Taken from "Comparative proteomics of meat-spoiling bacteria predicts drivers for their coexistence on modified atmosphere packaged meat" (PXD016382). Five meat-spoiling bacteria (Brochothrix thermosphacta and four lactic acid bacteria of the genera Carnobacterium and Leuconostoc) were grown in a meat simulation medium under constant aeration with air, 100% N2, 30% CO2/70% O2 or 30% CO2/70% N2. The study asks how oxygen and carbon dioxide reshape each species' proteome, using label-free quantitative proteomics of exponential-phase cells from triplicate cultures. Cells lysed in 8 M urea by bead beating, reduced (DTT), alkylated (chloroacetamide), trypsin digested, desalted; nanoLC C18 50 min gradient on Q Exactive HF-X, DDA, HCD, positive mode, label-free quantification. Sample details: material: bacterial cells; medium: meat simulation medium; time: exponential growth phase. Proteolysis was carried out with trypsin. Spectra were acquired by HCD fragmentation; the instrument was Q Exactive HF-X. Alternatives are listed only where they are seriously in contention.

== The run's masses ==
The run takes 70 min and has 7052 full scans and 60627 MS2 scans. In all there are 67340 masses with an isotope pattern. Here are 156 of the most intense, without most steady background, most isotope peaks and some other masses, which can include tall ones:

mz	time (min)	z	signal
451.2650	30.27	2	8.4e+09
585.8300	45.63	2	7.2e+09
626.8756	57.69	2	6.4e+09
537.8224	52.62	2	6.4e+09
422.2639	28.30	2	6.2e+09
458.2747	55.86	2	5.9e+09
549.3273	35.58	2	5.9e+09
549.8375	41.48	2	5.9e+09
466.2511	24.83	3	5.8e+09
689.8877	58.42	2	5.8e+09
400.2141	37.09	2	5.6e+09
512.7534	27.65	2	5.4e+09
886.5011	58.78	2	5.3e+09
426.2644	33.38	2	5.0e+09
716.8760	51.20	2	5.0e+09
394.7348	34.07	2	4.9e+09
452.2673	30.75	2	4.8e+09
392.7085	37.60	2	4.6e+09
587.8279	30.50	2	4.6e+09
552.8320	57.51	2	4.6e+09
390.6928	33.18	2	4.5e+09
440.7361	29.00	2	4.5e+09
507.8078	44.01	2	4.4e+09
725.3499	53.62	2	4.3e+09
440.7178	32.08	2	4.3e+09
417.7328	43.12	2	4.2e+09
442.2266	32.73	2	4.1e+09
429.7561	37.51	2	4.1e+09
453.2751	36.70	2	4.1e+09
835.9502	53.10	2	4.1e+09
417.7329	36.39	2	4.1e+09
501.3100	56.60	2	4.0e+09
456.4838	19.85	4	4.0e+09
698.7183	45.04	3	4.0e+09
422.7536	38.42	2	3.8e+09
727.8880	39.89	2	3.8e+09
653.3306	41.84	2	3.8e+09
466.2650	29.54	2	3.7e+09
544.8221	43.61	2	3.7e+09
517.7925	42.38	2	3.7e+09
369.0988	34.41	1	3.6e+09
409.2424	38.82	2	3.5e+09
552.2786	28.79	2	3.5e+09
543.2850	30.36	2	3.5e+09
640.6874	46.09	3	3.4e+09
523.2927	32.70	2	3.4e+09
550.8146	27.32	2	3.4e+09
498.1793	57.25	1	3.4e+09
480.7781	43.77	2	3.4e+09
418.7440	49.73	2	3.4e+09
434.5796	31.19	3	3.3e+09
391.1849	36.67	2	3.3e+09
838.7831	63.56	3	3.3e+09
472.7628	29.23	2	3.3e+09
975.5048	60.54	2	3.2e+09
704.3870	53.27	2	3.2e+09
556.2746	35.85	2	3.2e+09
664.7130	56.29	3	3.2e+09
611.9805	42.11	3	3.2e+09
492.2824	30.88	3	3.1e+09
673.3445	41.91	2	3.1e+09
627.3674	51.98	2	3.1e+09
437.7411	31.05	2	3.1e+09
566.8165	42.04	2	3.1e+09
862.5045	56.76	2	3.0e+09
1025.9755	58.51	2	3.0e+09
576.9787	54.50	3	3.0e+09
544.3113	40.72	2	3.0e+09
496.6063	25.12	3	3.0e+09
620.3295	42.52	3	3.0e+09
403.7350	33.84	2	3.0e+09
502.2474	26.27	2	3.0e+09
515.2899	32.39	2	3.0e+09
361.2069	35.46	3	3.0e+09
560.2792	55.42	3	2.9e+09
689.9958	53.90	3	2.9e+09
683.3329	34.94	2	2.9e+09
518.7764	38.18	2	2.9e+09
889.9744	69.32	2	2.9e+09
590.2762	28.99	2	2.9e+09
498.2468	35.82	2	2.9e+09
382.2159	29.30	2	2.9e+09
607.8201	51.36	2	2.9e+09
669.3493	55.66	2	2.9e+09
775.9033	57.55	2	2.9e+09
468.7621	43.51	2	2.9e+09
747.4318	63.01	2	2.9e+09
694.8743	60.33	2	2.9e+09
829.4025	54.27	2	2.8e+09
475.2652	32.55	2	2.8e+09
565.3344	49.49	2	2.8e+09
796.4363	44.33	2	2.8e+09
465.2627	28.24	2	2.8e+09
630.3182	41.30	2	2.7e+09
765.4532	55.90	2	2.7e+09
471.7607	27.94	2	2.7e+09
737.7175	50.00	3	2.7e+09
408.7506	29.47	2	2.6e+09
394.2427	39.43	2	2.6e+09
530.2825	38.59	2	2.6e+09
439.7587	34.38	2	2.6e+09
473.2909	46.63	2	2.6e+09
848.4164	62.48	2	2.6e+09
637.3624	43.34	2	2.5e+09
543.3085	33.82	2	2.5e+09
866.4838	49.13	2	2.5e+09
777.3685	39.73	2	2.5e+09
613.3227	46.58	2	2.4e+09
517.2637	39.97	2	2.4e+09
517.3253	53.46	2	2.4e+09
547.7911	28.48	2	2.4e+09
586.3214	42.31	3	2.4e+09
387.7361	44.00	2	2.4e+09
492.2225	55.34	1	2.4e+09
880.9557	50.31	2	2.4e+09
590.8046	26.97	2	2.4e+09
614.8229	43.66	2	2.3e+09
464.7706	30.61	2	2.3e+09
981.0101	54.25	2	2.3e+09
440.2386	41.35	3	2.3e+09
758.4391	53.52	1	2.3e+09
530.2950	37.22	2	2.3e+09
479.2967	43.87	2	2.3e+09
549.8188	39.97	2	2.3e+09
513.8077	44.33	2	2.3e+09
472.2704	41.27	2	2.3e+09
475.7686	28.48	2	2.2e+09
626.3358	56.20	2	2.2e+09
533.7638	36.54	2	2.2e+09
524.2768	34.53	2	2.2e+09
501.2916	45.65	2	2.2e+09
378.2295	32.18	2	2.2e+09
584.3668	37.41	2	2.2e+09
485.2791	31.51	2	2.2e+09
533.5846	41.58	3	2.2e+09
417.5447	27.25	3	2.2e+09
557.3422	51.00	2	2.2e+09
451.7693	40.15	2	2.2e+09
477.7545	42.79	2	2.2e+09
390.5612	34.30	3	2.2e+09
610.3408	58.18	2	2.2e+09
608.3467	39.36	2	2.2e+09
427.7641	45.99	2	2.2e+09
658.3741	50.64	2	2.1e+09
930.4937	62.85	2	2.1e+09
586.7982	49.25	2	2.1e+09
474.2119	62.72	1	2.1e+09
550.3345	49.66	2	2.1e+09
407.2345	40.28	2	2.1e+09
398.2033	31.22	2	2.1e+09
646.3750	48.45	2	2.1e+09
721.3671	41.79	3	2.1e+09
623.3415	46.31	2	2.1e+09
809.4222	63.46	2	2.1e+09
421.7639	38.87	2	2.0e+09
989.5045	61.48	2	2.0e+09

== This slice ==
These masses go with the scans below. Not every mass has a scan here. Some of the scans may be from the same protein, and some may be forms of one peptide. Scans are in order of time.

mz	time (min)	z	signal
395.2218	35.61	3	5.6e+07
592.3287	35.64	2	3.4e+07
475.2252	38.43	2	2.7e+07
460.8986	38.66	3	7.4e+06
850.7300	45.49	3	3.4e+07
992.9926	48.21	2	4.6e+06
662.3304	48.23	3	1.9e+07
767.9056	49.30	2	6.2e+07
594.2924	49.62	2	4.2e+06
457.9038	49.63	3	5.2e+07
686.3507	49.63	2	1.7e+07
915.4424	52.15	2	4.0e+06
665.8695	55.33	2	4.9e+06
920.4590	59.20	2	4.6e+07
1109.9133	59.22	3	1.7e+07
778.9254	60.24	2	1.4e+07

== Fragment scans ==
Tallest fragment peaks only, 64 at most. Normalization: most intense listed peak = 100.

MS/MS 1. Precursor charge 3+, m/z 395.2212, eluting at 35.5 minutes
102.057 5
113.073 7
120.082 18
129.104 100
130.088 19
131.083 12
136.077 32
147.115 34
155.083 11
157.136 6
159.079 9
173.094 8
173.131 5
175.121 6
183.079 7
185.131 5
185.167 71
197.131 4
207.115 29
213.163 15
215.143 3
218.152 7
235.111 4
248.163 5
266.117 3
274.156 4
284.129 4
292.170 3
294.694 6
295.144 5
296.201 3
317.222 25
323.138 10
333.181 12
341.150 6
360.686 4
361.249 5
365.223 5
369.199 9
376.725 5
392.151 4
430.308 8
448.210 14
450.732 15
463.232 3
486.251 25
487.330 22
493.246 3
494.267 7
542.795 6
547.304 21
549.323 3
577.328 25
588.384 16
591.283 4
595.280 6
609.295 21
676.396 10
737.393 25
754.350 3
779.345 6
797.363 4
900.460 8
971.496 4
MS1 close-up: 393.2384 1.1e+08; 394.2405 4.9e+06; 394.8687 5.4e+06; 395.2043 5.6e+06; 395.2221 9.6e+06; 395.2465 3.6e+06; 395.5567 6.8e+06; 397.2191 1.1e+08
Candidate: VIAYKDEFAK
ID confidence: firm
Annotation: 102.057 [Imm-E] | 120.082 [Imm-F] | 129.104 [y1-18] | 130.088 [y1-17] | 136.077 [Imm-Y] | 147.115 [y1] | 157.136 [IA-28 internal] | 185.131 [IA internal] | 185.167 [a2] | 207.115 [AY-28 internal] | 213.163 [b2] | 218.152 [y2] | 235.111 [AY internal] | 292.170 [YK internal] | 360.686 [y6-17^2] | 365.223 [y3] | 369.199 [y6^2] | 392.151 [DEF internal] | 450.732 [y7^2] | 486.251 [y8^2] | 494.267 [y4] | 542.795 [y9^2] | 591.283 [y5-18] | 609.295 [y5] | 737.393 [y6] | 900.460 [y7] | 971.496 [y8]

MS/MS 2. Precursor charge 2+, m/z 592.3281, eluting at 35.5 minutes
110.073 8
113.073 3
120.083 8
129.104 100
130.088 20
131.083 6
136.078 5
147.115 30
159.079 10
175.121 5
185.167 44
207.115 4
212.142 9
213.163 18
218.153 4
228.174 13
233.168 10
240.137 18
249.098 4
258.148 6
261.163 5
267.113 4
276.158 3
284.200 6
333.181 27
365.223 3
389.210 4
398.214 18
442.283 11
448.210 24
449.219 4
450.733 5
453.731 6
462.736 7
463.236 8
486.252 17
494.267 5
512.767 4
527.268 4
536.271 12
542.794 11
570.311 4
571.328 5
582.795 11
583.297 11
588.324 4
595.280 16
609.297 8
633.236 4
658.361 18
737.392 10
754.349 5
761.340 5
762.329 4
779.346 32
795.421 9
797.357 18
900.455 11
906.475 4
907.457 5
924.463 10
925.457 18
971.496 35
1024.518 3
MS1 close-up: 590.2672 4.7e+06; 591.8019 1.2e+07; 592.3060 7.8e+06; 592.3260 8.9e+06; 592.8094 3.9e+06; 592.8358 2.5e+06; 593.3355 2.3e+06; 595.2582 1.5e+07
The same neutral mass as scan 1, at another charge and at about the same time. Recurring here: that scan's y4, y5, y6, y7, y7^2, y8, y8^2 and y9^2.
Candidate: VIAYKDEFAK
ID confidence: firm
Annotation: 120.083 [Imm-F] | 129.104 [y1-18] | 130.088 [y1-17] | 136.078 [Imm-Y] | 147.115 [y1] | 185.167 [a2] | 213.163 [b2] | 218.153 [y2] | 284.200 [b3] | 365.223 [y3] | 450.733 [y7^2] | 486.252 [y8^2] | 494.267 [y4] | 542.794 [y9^2] | 609.297 [y5] | 737.392 [y6] | 900.455 [y7] | 971.496 [y8]

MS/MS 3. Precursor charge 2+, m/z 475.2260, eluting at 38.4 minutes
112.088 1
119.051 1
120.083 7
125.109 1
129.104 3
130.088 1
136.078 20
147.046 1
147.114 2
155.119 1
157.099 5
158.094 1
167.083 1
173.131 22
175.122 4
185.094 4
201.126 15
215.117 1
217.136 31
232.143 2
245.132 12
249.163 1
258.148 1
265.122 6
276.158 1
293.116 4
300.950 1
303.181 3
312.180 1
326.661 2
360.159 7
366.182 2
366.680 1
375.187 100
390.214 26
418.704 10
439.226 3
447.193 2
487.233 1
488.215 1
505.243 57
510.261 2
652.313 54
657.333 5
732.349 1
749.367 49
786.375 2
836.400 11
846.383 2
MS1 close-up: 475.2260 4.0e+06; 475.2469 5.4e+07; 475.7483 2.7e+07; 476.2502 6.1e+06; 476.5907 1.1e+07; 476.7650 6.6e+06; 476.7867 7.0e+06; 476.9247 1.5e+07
Candidate: YEFAYEK
ID confidence: good
Annotation: 120.083 [Imm-F] | 129.104 [y1-18] | 130.088 [y1-17] | 136.078 [Imm-Y] | 147.114 [y1] | 258.148 [y2-18] | 265.122 [a2] | 276.158 [y2] | 293.116 [b2] | 439.226 [y3] | 510.261 [y4] | 657.333 [y5] | 786.375 [y6]
Likely co-fragmented peptide: ISPFDSAGR, 2+, precursor 475.25. Ions: 175.122 [y1] | 201.126 [b2] | 232.143 [y2] | 303.181 [y3] | 390.214 [y4] | 505.243 [y5] | 652.313 [y6] | 749.367 [y7] | 836.400 [y8]

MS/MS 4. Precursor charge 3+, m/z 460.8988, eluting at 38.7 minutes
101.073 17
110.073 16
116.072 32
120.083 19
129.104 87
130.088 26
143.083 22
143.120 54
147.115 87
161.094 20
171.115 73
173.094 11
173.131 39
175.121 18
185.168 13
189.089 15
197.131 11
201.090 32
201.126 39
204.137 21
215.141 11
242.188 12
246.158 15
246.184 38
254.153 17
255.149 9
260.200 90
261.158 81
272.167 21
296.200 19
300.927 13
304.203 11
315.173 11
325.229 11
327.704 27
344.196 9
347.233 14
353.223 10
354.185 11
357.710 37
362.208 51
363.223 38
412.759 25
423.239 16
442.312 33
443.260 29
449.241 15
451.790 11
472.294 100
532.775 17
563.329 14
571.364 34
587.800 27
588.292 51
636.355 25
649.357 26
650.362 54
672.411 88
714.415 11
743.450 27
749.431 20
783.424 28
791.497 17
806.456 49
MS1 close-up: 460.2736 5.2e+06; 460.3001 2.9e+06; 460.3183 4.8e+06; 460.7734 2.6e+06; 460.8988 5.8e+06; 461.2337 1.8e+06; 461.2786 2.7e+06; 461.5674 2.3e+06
Candidate: STQGSHFNVTFR
ID confidence: good
Annotation: 101.073 [Imm-Q] | 110.073 [Imm-H] | 120.083 [Imm-F] | 161.094 [a2] | 175.121 [y1] | 189.089 [b2] | 423.239 [y3] | 532.775 [y9^2] | 587.800 [y10-18^2] | 588.292 [y10-17^2] | 636.355 [y5] | 783.424 [y6]

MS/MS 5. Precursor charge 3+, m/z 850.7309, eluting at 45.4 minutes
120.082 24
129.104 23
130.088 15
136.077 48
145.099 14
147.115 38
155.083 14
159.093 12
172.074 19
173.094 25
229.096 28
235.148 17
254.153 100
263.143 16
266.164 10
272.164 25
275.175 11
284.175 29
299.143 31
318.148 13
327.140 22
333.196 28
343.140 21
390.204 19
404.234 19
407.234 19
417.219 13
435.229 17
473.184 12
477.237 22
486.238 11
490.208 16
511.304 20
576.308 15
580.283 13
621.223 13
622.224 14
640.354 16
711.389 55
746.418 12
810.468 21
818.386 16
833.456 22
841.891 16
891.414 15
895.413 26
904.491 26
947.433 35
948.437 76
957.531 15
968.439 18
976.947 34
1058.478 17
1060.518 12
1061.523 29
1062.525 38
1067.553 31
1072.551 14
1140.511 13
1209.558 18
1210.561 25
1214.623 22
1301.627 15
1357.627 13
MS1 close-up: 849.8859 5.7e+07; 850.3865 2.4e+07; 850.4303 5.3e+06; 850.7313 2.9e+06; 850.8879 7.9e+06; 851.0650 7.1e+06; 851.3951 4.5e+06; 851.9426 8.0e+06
Candidate: ATVYYYGTNSENDDFVAENIHK
ID confidence: firm
Annotation: 120.082 [Imm-F] | 129.104 [y1-18] | 130.088 [y1-17] | 136.077 [Imm-Y] | 145.099 [a2] | 147.115 [y1] | 155.083 [b2-18] | 173.094 [b2] | 235.148 [VY-28 internal] | 254.153 [b3-18] | 263.143 [VY internal] | 266.164 [y2-18] | 272.164 [b3] | 284.175 [y2] | 299.143 [YY-28 internal] | 327.140 [YY internal] | 407.234 [a4] | 417.219 [b4-18] | 435.229 [b4] | 511.304 [y4] | 580.283 [b5-18] | 640.354 [y5] | 711.389 [y6] | 818.386 [b7] | 895.413 [y16^2] | 957.531 [y8] | 968.439 [y17-17^2] | 976.947 [y17^2] | 1058.478 [y18^2] | 1072.551 [y9] | 1301.627 [y11]

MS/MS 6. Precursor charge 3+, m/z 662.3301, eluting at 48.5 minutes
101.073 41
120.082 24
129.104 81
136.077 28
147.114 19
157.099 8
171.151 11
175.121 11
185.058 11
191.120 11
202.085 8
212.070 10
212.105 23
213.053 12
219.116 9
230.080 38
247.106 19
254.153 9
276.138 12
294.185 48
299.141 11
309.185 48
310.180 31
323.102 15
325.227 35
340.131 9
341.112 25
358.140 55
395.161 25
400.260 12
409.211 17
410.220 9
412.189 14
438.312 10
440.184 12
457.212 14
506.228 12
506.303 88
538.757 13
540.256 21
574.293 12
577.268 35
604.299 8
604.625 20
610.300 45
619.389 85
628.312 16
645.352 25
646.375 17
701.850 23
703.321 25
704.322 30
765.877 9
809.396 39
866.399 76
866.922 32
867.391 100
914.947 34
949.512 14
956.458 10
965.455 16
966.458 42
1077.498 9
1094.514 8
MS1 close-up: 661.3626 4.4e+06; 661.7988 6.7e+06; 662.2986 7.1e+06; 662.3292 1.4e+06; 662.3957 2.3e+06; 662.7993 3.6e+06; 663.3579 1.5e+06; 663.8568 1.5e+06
Candidate: GVPNSQFFVAEADEYRR
ID confidence: good
Annotation: 101.073 [Imm-Q] | 120.082 [Imm-F] | 129.104 [a2] | 136.077 [Imm-Y] | 157.099 [b2] | 175.121 [y1] | 254.153 [b3] | 610.300 [y15^3] | 628.312 [y10^2] | 701.850 [y11^2] | 765.877 [y12^2] | 809.396 [y6] | 914.947 [y15^2]
Likely co-fragmented peptide: DNQVYYMDFK, 2+, precursor 661.80. Ions: 147.114 [y1] | 230.080 [b2] | 294.185 [y2] | 358.140 [b3] | 409.211 [y3] | 457.212 [b4] | 540.256 [y4] | 703.321 [y5] | 965.455 [y7]

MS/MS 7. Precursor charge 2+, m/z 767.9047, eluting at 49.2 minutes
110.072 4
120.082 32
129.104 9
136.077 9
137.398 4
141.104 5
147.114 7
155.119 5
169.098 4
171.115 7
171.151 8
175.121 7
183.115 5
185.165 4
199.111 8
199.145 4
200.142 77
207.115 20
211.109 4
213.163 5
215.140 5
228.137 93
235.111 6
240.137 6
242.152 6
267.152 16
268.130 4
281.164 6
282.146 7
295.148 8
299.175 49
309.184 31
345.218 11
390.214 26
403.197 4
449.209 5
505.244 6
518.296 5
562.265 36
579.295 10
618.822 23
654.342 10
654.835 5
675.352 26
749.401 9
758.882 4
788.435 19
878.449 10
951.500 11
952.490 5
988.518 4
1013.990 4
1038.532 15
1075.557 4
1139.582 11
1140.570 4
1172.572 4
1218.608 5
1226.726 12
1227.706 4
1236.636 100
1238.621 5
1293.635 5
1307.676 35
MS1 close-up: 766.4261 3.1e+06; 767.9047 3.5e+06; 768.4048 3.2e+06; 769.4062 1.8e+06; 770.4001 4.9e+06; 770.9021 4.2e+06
Candidate: NIAPTSYLIGDGTGR
ID confidence: firm
Annotation: 136.077 [Imm-Y] | 141.104 [AP-28 internal] | 169.098 [AP internal] | 171.115 [IG internal] | 175.121 [y1] | 199.111 [PT internal] | 200.142 [a2] | 211.109 [b2-17] | 228.137 [b2] | 281.164 [b3-18] | 282.146 [b3-17] | 299.175 [b3] | 390.214 [y4] | 449.209 [PTSY internal] | 505.244 [y5] | 562.265 [y6] | 618.822 [y12^2] | 654.342 [y13^2] | 675.352 [y7] | 788.435 [y8] | 951.500 [y9] | 1038.532 [y10] | 1139.582 [y11] | 1236.636 [y12] | 1307.676 [y13]

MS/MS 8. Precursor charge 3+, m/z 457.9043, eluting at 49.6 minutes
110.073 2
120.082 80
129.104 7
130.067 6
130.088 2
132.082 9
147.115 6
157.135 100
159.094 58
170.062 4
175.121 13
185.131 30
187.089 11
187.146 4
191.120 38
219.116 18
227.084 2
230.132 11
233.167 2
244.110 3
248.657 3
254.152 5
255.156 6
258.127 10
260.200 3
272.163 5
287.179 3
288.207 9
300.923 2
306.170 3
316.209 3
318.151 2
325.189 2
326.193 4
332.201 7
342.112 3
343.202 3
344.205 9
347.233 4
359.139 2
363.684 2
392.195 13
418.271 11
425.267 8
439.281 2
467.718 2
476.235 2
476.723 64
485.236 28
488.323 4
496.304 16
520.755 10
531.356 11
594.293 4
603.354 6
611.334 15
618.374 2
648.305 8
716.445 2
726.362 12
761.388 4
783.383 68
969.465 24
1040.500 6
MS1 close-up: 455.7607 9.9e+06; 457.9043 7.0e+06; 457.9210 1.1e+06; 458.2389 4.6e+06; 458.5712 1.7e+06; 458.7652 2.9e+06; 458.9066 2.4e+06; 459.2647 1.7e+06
Candidate: AIFAWGDDAHLR
ID confidence: firm
Annotation: 110.073 [Imm-H] | 120.082 [Imm-F] | 157.135 [a2] | 159.094 [Imm-W] | 175.121 [y1] | 185.131 [b2] | 191.120 [FA-28 internal] | 219.116 [FA internal] | 230.132 [AW-28 internal] | 244.110 [WG internal] | 248.657 [y4^2] | 258.127 [AW internal] | 288.207 [y2] | 306.170 [y5^2] | 332.201 [b3] | 359.139 [WGD internal] | 363.684 [y6^2] | 392.195 [y7^2] | 425.267 [y3] | 476.235 [y8-18^2] | 476.723 [y8-17^2] | 485.236 [y8^2] | 496.304 [y4] | 520.755 [y9^2] | 594.293 [y10^2] | 611.334 [y5] | 726.362 [y6] | 783.383 [y7] | 969.465 [y8] | 1040.500 [y9]

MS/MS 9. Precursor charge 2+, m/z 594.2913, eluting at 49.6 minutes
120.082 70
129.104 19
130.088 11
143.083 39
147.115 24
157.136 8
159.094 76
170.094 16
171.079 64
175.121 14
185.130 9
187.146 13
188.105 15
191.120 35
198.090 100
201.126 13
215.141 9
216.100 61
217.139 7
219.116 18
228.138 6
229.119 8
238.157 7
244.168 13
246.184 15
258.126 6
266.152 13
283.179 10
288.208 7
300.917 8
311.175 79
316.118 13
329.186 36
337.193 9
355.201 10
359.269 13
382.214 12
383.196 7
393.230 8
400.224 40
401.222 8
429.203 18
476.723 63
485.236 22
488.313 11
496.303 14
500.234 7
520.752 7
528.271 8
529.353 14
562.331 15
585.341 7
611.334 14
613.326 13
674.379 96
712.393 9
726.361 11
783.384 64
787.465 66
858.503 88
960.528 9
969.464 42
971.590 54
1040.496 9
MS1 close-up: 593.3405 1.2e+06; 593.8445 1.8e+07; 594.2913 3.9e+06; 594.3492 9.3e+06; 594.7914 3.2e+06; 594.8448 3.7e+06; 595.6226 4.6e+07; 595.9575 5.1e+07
Against scan 8, the neutral mass is about 184.12 Da lighter. The two peak together, so the shorter may have broken off the longer in the ion source. Recurring here: scan 8's y4, y5, y6, y7, y8, y8^2, y9 and y9^2.
Candidate: FAWGDDAHLR
ID confidence: firm
Annotation: 120.082 [Imm-F] | 159.094 [Imm-W] | 175.121 [y1] | 191.120 [a2] | 219.116 [b2] | 288.208 [y2] | 476.723 [y8-17^2] | 485.236 [y8^2] | 496.303 [y4] | 520.752 [y9^2] | 611.334 [y5] | 726.361 [y6] | 783.384 [y7] | 969.464 [y8] | 1040.496 [y9]

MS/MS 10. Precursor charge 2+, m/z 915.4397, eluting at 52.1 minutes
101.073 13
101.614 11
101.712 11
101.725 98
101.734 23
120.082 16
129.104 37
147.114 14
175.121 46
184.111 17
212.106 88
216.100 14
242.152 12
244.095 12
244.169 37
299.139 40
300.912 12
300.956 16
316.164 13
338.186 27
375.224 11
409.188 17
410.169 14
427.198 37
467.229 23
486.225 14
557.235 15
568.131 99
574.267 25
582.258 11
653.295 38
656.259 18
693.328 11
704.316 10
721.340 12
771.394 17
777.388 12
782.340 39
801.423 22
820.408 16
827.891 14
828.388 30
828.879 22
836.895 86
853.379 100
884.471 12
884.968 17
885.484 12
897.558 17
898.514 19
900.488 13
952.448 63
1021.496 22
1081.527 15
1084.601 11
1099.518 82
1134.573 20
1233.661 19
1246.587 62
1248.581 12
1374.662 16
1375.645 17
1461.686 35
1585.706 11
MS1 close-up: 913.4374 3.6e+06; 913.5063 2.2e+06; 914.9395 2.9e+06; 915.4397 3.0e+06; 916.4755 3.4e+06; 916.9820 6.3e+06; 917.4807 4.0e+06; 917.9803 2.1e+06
Candidate: GVPNSQFFVAEADEYR at M+1
ID confidence: firm
Annotation: 101.073 [Imm-Q] | 120.082 [Imm-F] | 129.104 [a2] | 175.121 [y1] | 299.139 [PNS internal] | 338.186 [y2] | 427.198 [PNSQ internal] | 467.229 [y3] | 574.267 [PNSQF internal] | 582.258 [y4] | 653.295 [y5] | 721.340 [PNSQFF internal] | 782.340 [y6] | 827.891 [y14-18^2] | 828.388 [y14-18^2 isotope] | 836.895 [y14^2] | 853.379 [y7] | 952.448 [y8] | 1099.518 [y9] | 1246.587 [y10] | 1461.686 [y12]

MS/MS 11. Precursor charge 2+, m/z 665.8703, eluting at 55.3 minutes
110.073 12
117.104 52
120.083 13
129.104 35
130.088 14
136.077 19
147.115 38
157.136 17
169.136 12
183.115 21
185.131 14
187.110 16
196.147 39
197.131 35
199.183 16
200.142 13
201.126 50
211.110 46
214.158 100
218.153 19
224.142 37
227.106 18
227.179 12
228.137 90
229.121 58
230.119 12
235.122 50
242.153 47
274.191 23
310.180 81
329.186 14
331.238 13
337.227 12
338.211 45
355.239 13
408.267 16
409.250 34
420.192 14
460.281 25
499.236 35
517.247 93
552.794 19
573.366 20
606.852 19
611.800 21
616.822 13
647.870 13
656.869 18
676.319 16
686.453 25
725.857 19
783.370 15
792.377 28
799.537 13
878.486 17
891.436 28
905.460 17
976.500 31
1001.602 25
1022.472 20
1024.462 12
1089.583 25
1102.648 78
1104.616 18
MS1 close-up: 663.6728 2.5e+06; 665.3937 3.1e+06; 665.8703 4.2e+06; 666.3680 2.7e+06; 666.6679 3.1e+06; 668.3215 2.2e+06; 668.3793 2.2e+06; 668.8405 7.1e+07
Candidate: QIIAIFQPHTY
ID confidence: firm
Annotation: 110.073 [Imm-H] | 120.083 [Imm-F] | 136.077 [Imm-Y] | 214.158 [a2] | 224.142 [b2-18] | 242.153 [b2] | 337.227 [b3-18] | 338.211 [b3-17] | 355.239 [b3] | 408.267 [b4-18] | 409.250 [b4-17] | 420.192 [y3] | 499.236 [y4-18] | 517.247 [y4] | 656.869 [parent-18^2] | 792.377 [y6] | 905.460 [y7] | 976.500 [y8] | 1089.583 [y9]

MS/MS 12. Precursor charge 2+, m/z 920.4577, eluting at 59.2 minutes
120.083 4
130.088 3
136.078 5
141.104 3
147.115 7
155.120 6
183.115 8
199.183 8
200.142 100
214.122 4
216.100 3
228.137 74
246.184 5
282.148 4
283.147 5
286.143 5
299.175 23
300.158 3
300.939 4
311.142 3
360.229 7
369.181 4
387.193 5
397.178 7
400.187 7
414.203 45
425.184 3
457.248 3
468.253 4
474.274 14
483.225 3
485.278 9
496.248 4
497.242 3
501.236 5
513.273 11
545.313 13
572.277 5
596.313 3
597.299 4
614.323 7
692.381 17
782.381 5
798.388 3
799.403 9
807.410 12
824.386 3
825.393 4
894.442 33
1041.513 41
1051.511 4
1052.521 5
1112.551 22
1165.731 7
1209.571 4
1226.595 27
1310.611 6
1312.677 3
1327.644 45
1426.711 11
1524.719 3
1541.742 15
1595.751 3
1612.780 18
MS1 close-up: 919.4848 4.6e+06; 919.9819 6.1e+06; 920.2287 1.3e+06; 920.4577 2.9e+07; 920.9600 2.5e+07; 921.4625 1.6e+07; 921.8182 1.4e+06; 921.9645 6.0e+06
Candidate: NIADVTNAFSDFANNVK
ID confidence: firm
Annotation: 120.083 [Imm-F] | 130.088 [y1-17] | 147.115 [y1] | 200.142 [a2] | 214.122 [NV internal] | 216.100 [TN internal] | 228.137 [b2] | 246.184 [y2] | 282.148 [b3-17] | 286.143 [ADV internal] | 299.175 [b3] | 300.158 [IAD internal] | 360.229 [y3] | 387.193 [ADVT internal] | 397.178 [b4-17] | 414.203 [b4] | 457.248 [y4-17] | 474.274 [y4] | 485.278 [a5] | 496.248 [b5-17] | 513.273 [b5] | 545.313 [y5] | 596.313 [b6-18] | 597.299 [b6-17] | 614.323 [b6] | 692.381 [y6] | 782.381 [b8-17] | 798.388 [y15-17^2] | 799.403 [b8] | 807.410 [y7] | 894.442 [y8] | 1041.513 [y9] | 1112.551 [y10] | 1209.571 [y11-17] | 1226.595 [y11] | 1310.611 [y12-17] | 1327.644 [y12] | 1426.711 [y13] | 1524.719 [y14-17] | 1541.742 [y14] | 1595.751 [y15-17] | 1612.780 [y15]

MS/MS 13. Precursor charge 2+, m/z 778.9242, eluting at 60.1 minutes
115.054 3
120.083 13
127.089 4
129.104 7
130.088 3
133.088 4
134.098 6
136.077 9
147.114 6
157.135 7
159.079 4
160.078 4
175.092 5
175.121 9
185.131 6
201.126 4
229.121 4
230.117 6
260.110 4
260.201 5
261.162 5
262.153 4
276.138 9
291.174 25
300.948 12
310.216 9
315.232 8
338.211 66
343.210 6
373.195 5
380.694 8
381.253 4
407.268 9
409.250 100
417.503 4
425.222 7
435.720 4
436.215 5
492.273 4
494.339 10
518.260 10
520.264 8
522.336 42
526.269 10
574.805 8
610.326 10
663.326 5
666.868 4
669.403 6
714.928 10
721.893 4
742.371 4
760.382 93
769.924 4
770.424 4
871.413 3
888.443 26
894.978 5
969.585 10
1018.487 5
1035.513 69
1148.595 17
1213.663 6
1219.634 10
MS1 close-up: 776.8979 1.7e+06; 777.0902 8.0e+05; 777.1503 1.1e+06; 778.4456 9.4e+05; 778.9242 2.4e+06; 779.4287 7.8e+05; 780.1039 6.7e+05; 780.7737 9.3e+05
Candidate: (-17.03)-QIIAIFQPHTYSR
ID confidence: firm
Annotation: 120.083 [Imm-F] | 136.077 [Imm-Y] | 157.135 [IA-28 internal] | 175.121 [y1] | 185.131 [IA internal] | 261.162 [IF internal] | 262.153 [y2] | 276.138 [FQ internal] | 310.216 [a3] | 338.211 [b3] | 380.694 [y6^2] | 381.253 [a4] | 409.250 [b4] | 425.222 [y3] | 435.720 [y7-18^2] | 436.215 [y7-17^2] | 494.339 [a5] | 518.260 [y8^2] | 522.336 [b5] | 526.269 [y4] | 574.805 [y9^2] | 610.326 [y10^2] | 663.326 [y5] | 666.868 [y11^2] | 669.403 [b6] | 742.371 [y6-18] | 760.382 [y6] | 769.924 [parent-18^2] | 770.424 [parent-18^2 isotope] | 871.413 [y7-17] | 888.443 [y7] | 1018.487 [y8-17] | 1035.513 [y8] | 1148.595 [y9] | 1219.634 [y10]

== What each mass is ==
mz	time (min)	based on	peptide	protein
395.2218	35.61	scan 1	VIAYKDEFAK	murC
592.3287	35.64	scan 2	VIAYKDEFAK	murC
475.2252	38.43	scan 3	YEFAYEK	murC
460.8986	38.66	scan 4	STQGSHFNVTFR	murC
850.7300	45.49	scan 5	ATVYYYGTNSENDDFVAENIHK	murC
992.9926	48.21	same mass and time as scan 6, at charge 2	GVPNSQFFVAEADEYRR	murC
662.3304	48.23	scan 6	GVPNSQFFVAEADEYRR	murC
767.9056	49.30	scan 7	NIAPTSYLIGDGTGR	murC
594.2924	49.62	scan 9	FAWGDDAHLR	murC
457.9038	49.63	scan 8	AIFAWGDDAHLR	murC
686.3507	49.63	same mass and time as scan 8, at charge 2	AIFAWGDDAHLR	murC
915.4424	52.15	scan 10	GVPNSQFFVAEADEYR at M+1	murC
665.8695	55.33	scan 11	QIIAIFQPHTY	murC
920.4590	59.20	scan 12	NIADVTNAFSDFANNVK	murC
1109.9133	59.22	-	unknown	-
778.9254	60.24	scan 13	(-17.03)-QIIAIFQPHTYSR	murC

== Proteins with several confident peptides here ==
- Scans 1, 2, 3, 4, 5, 6, 7, 8, 9, 10, 11, 12 and 13: 12 peptides of UDP-N-acetylmuramate--L-alanine ligase (murC, A0AB35FX67). These scans cover residues 128-159, 184-200, 202-213, 219-252, 339-361 and 428-434 of its 444 residues.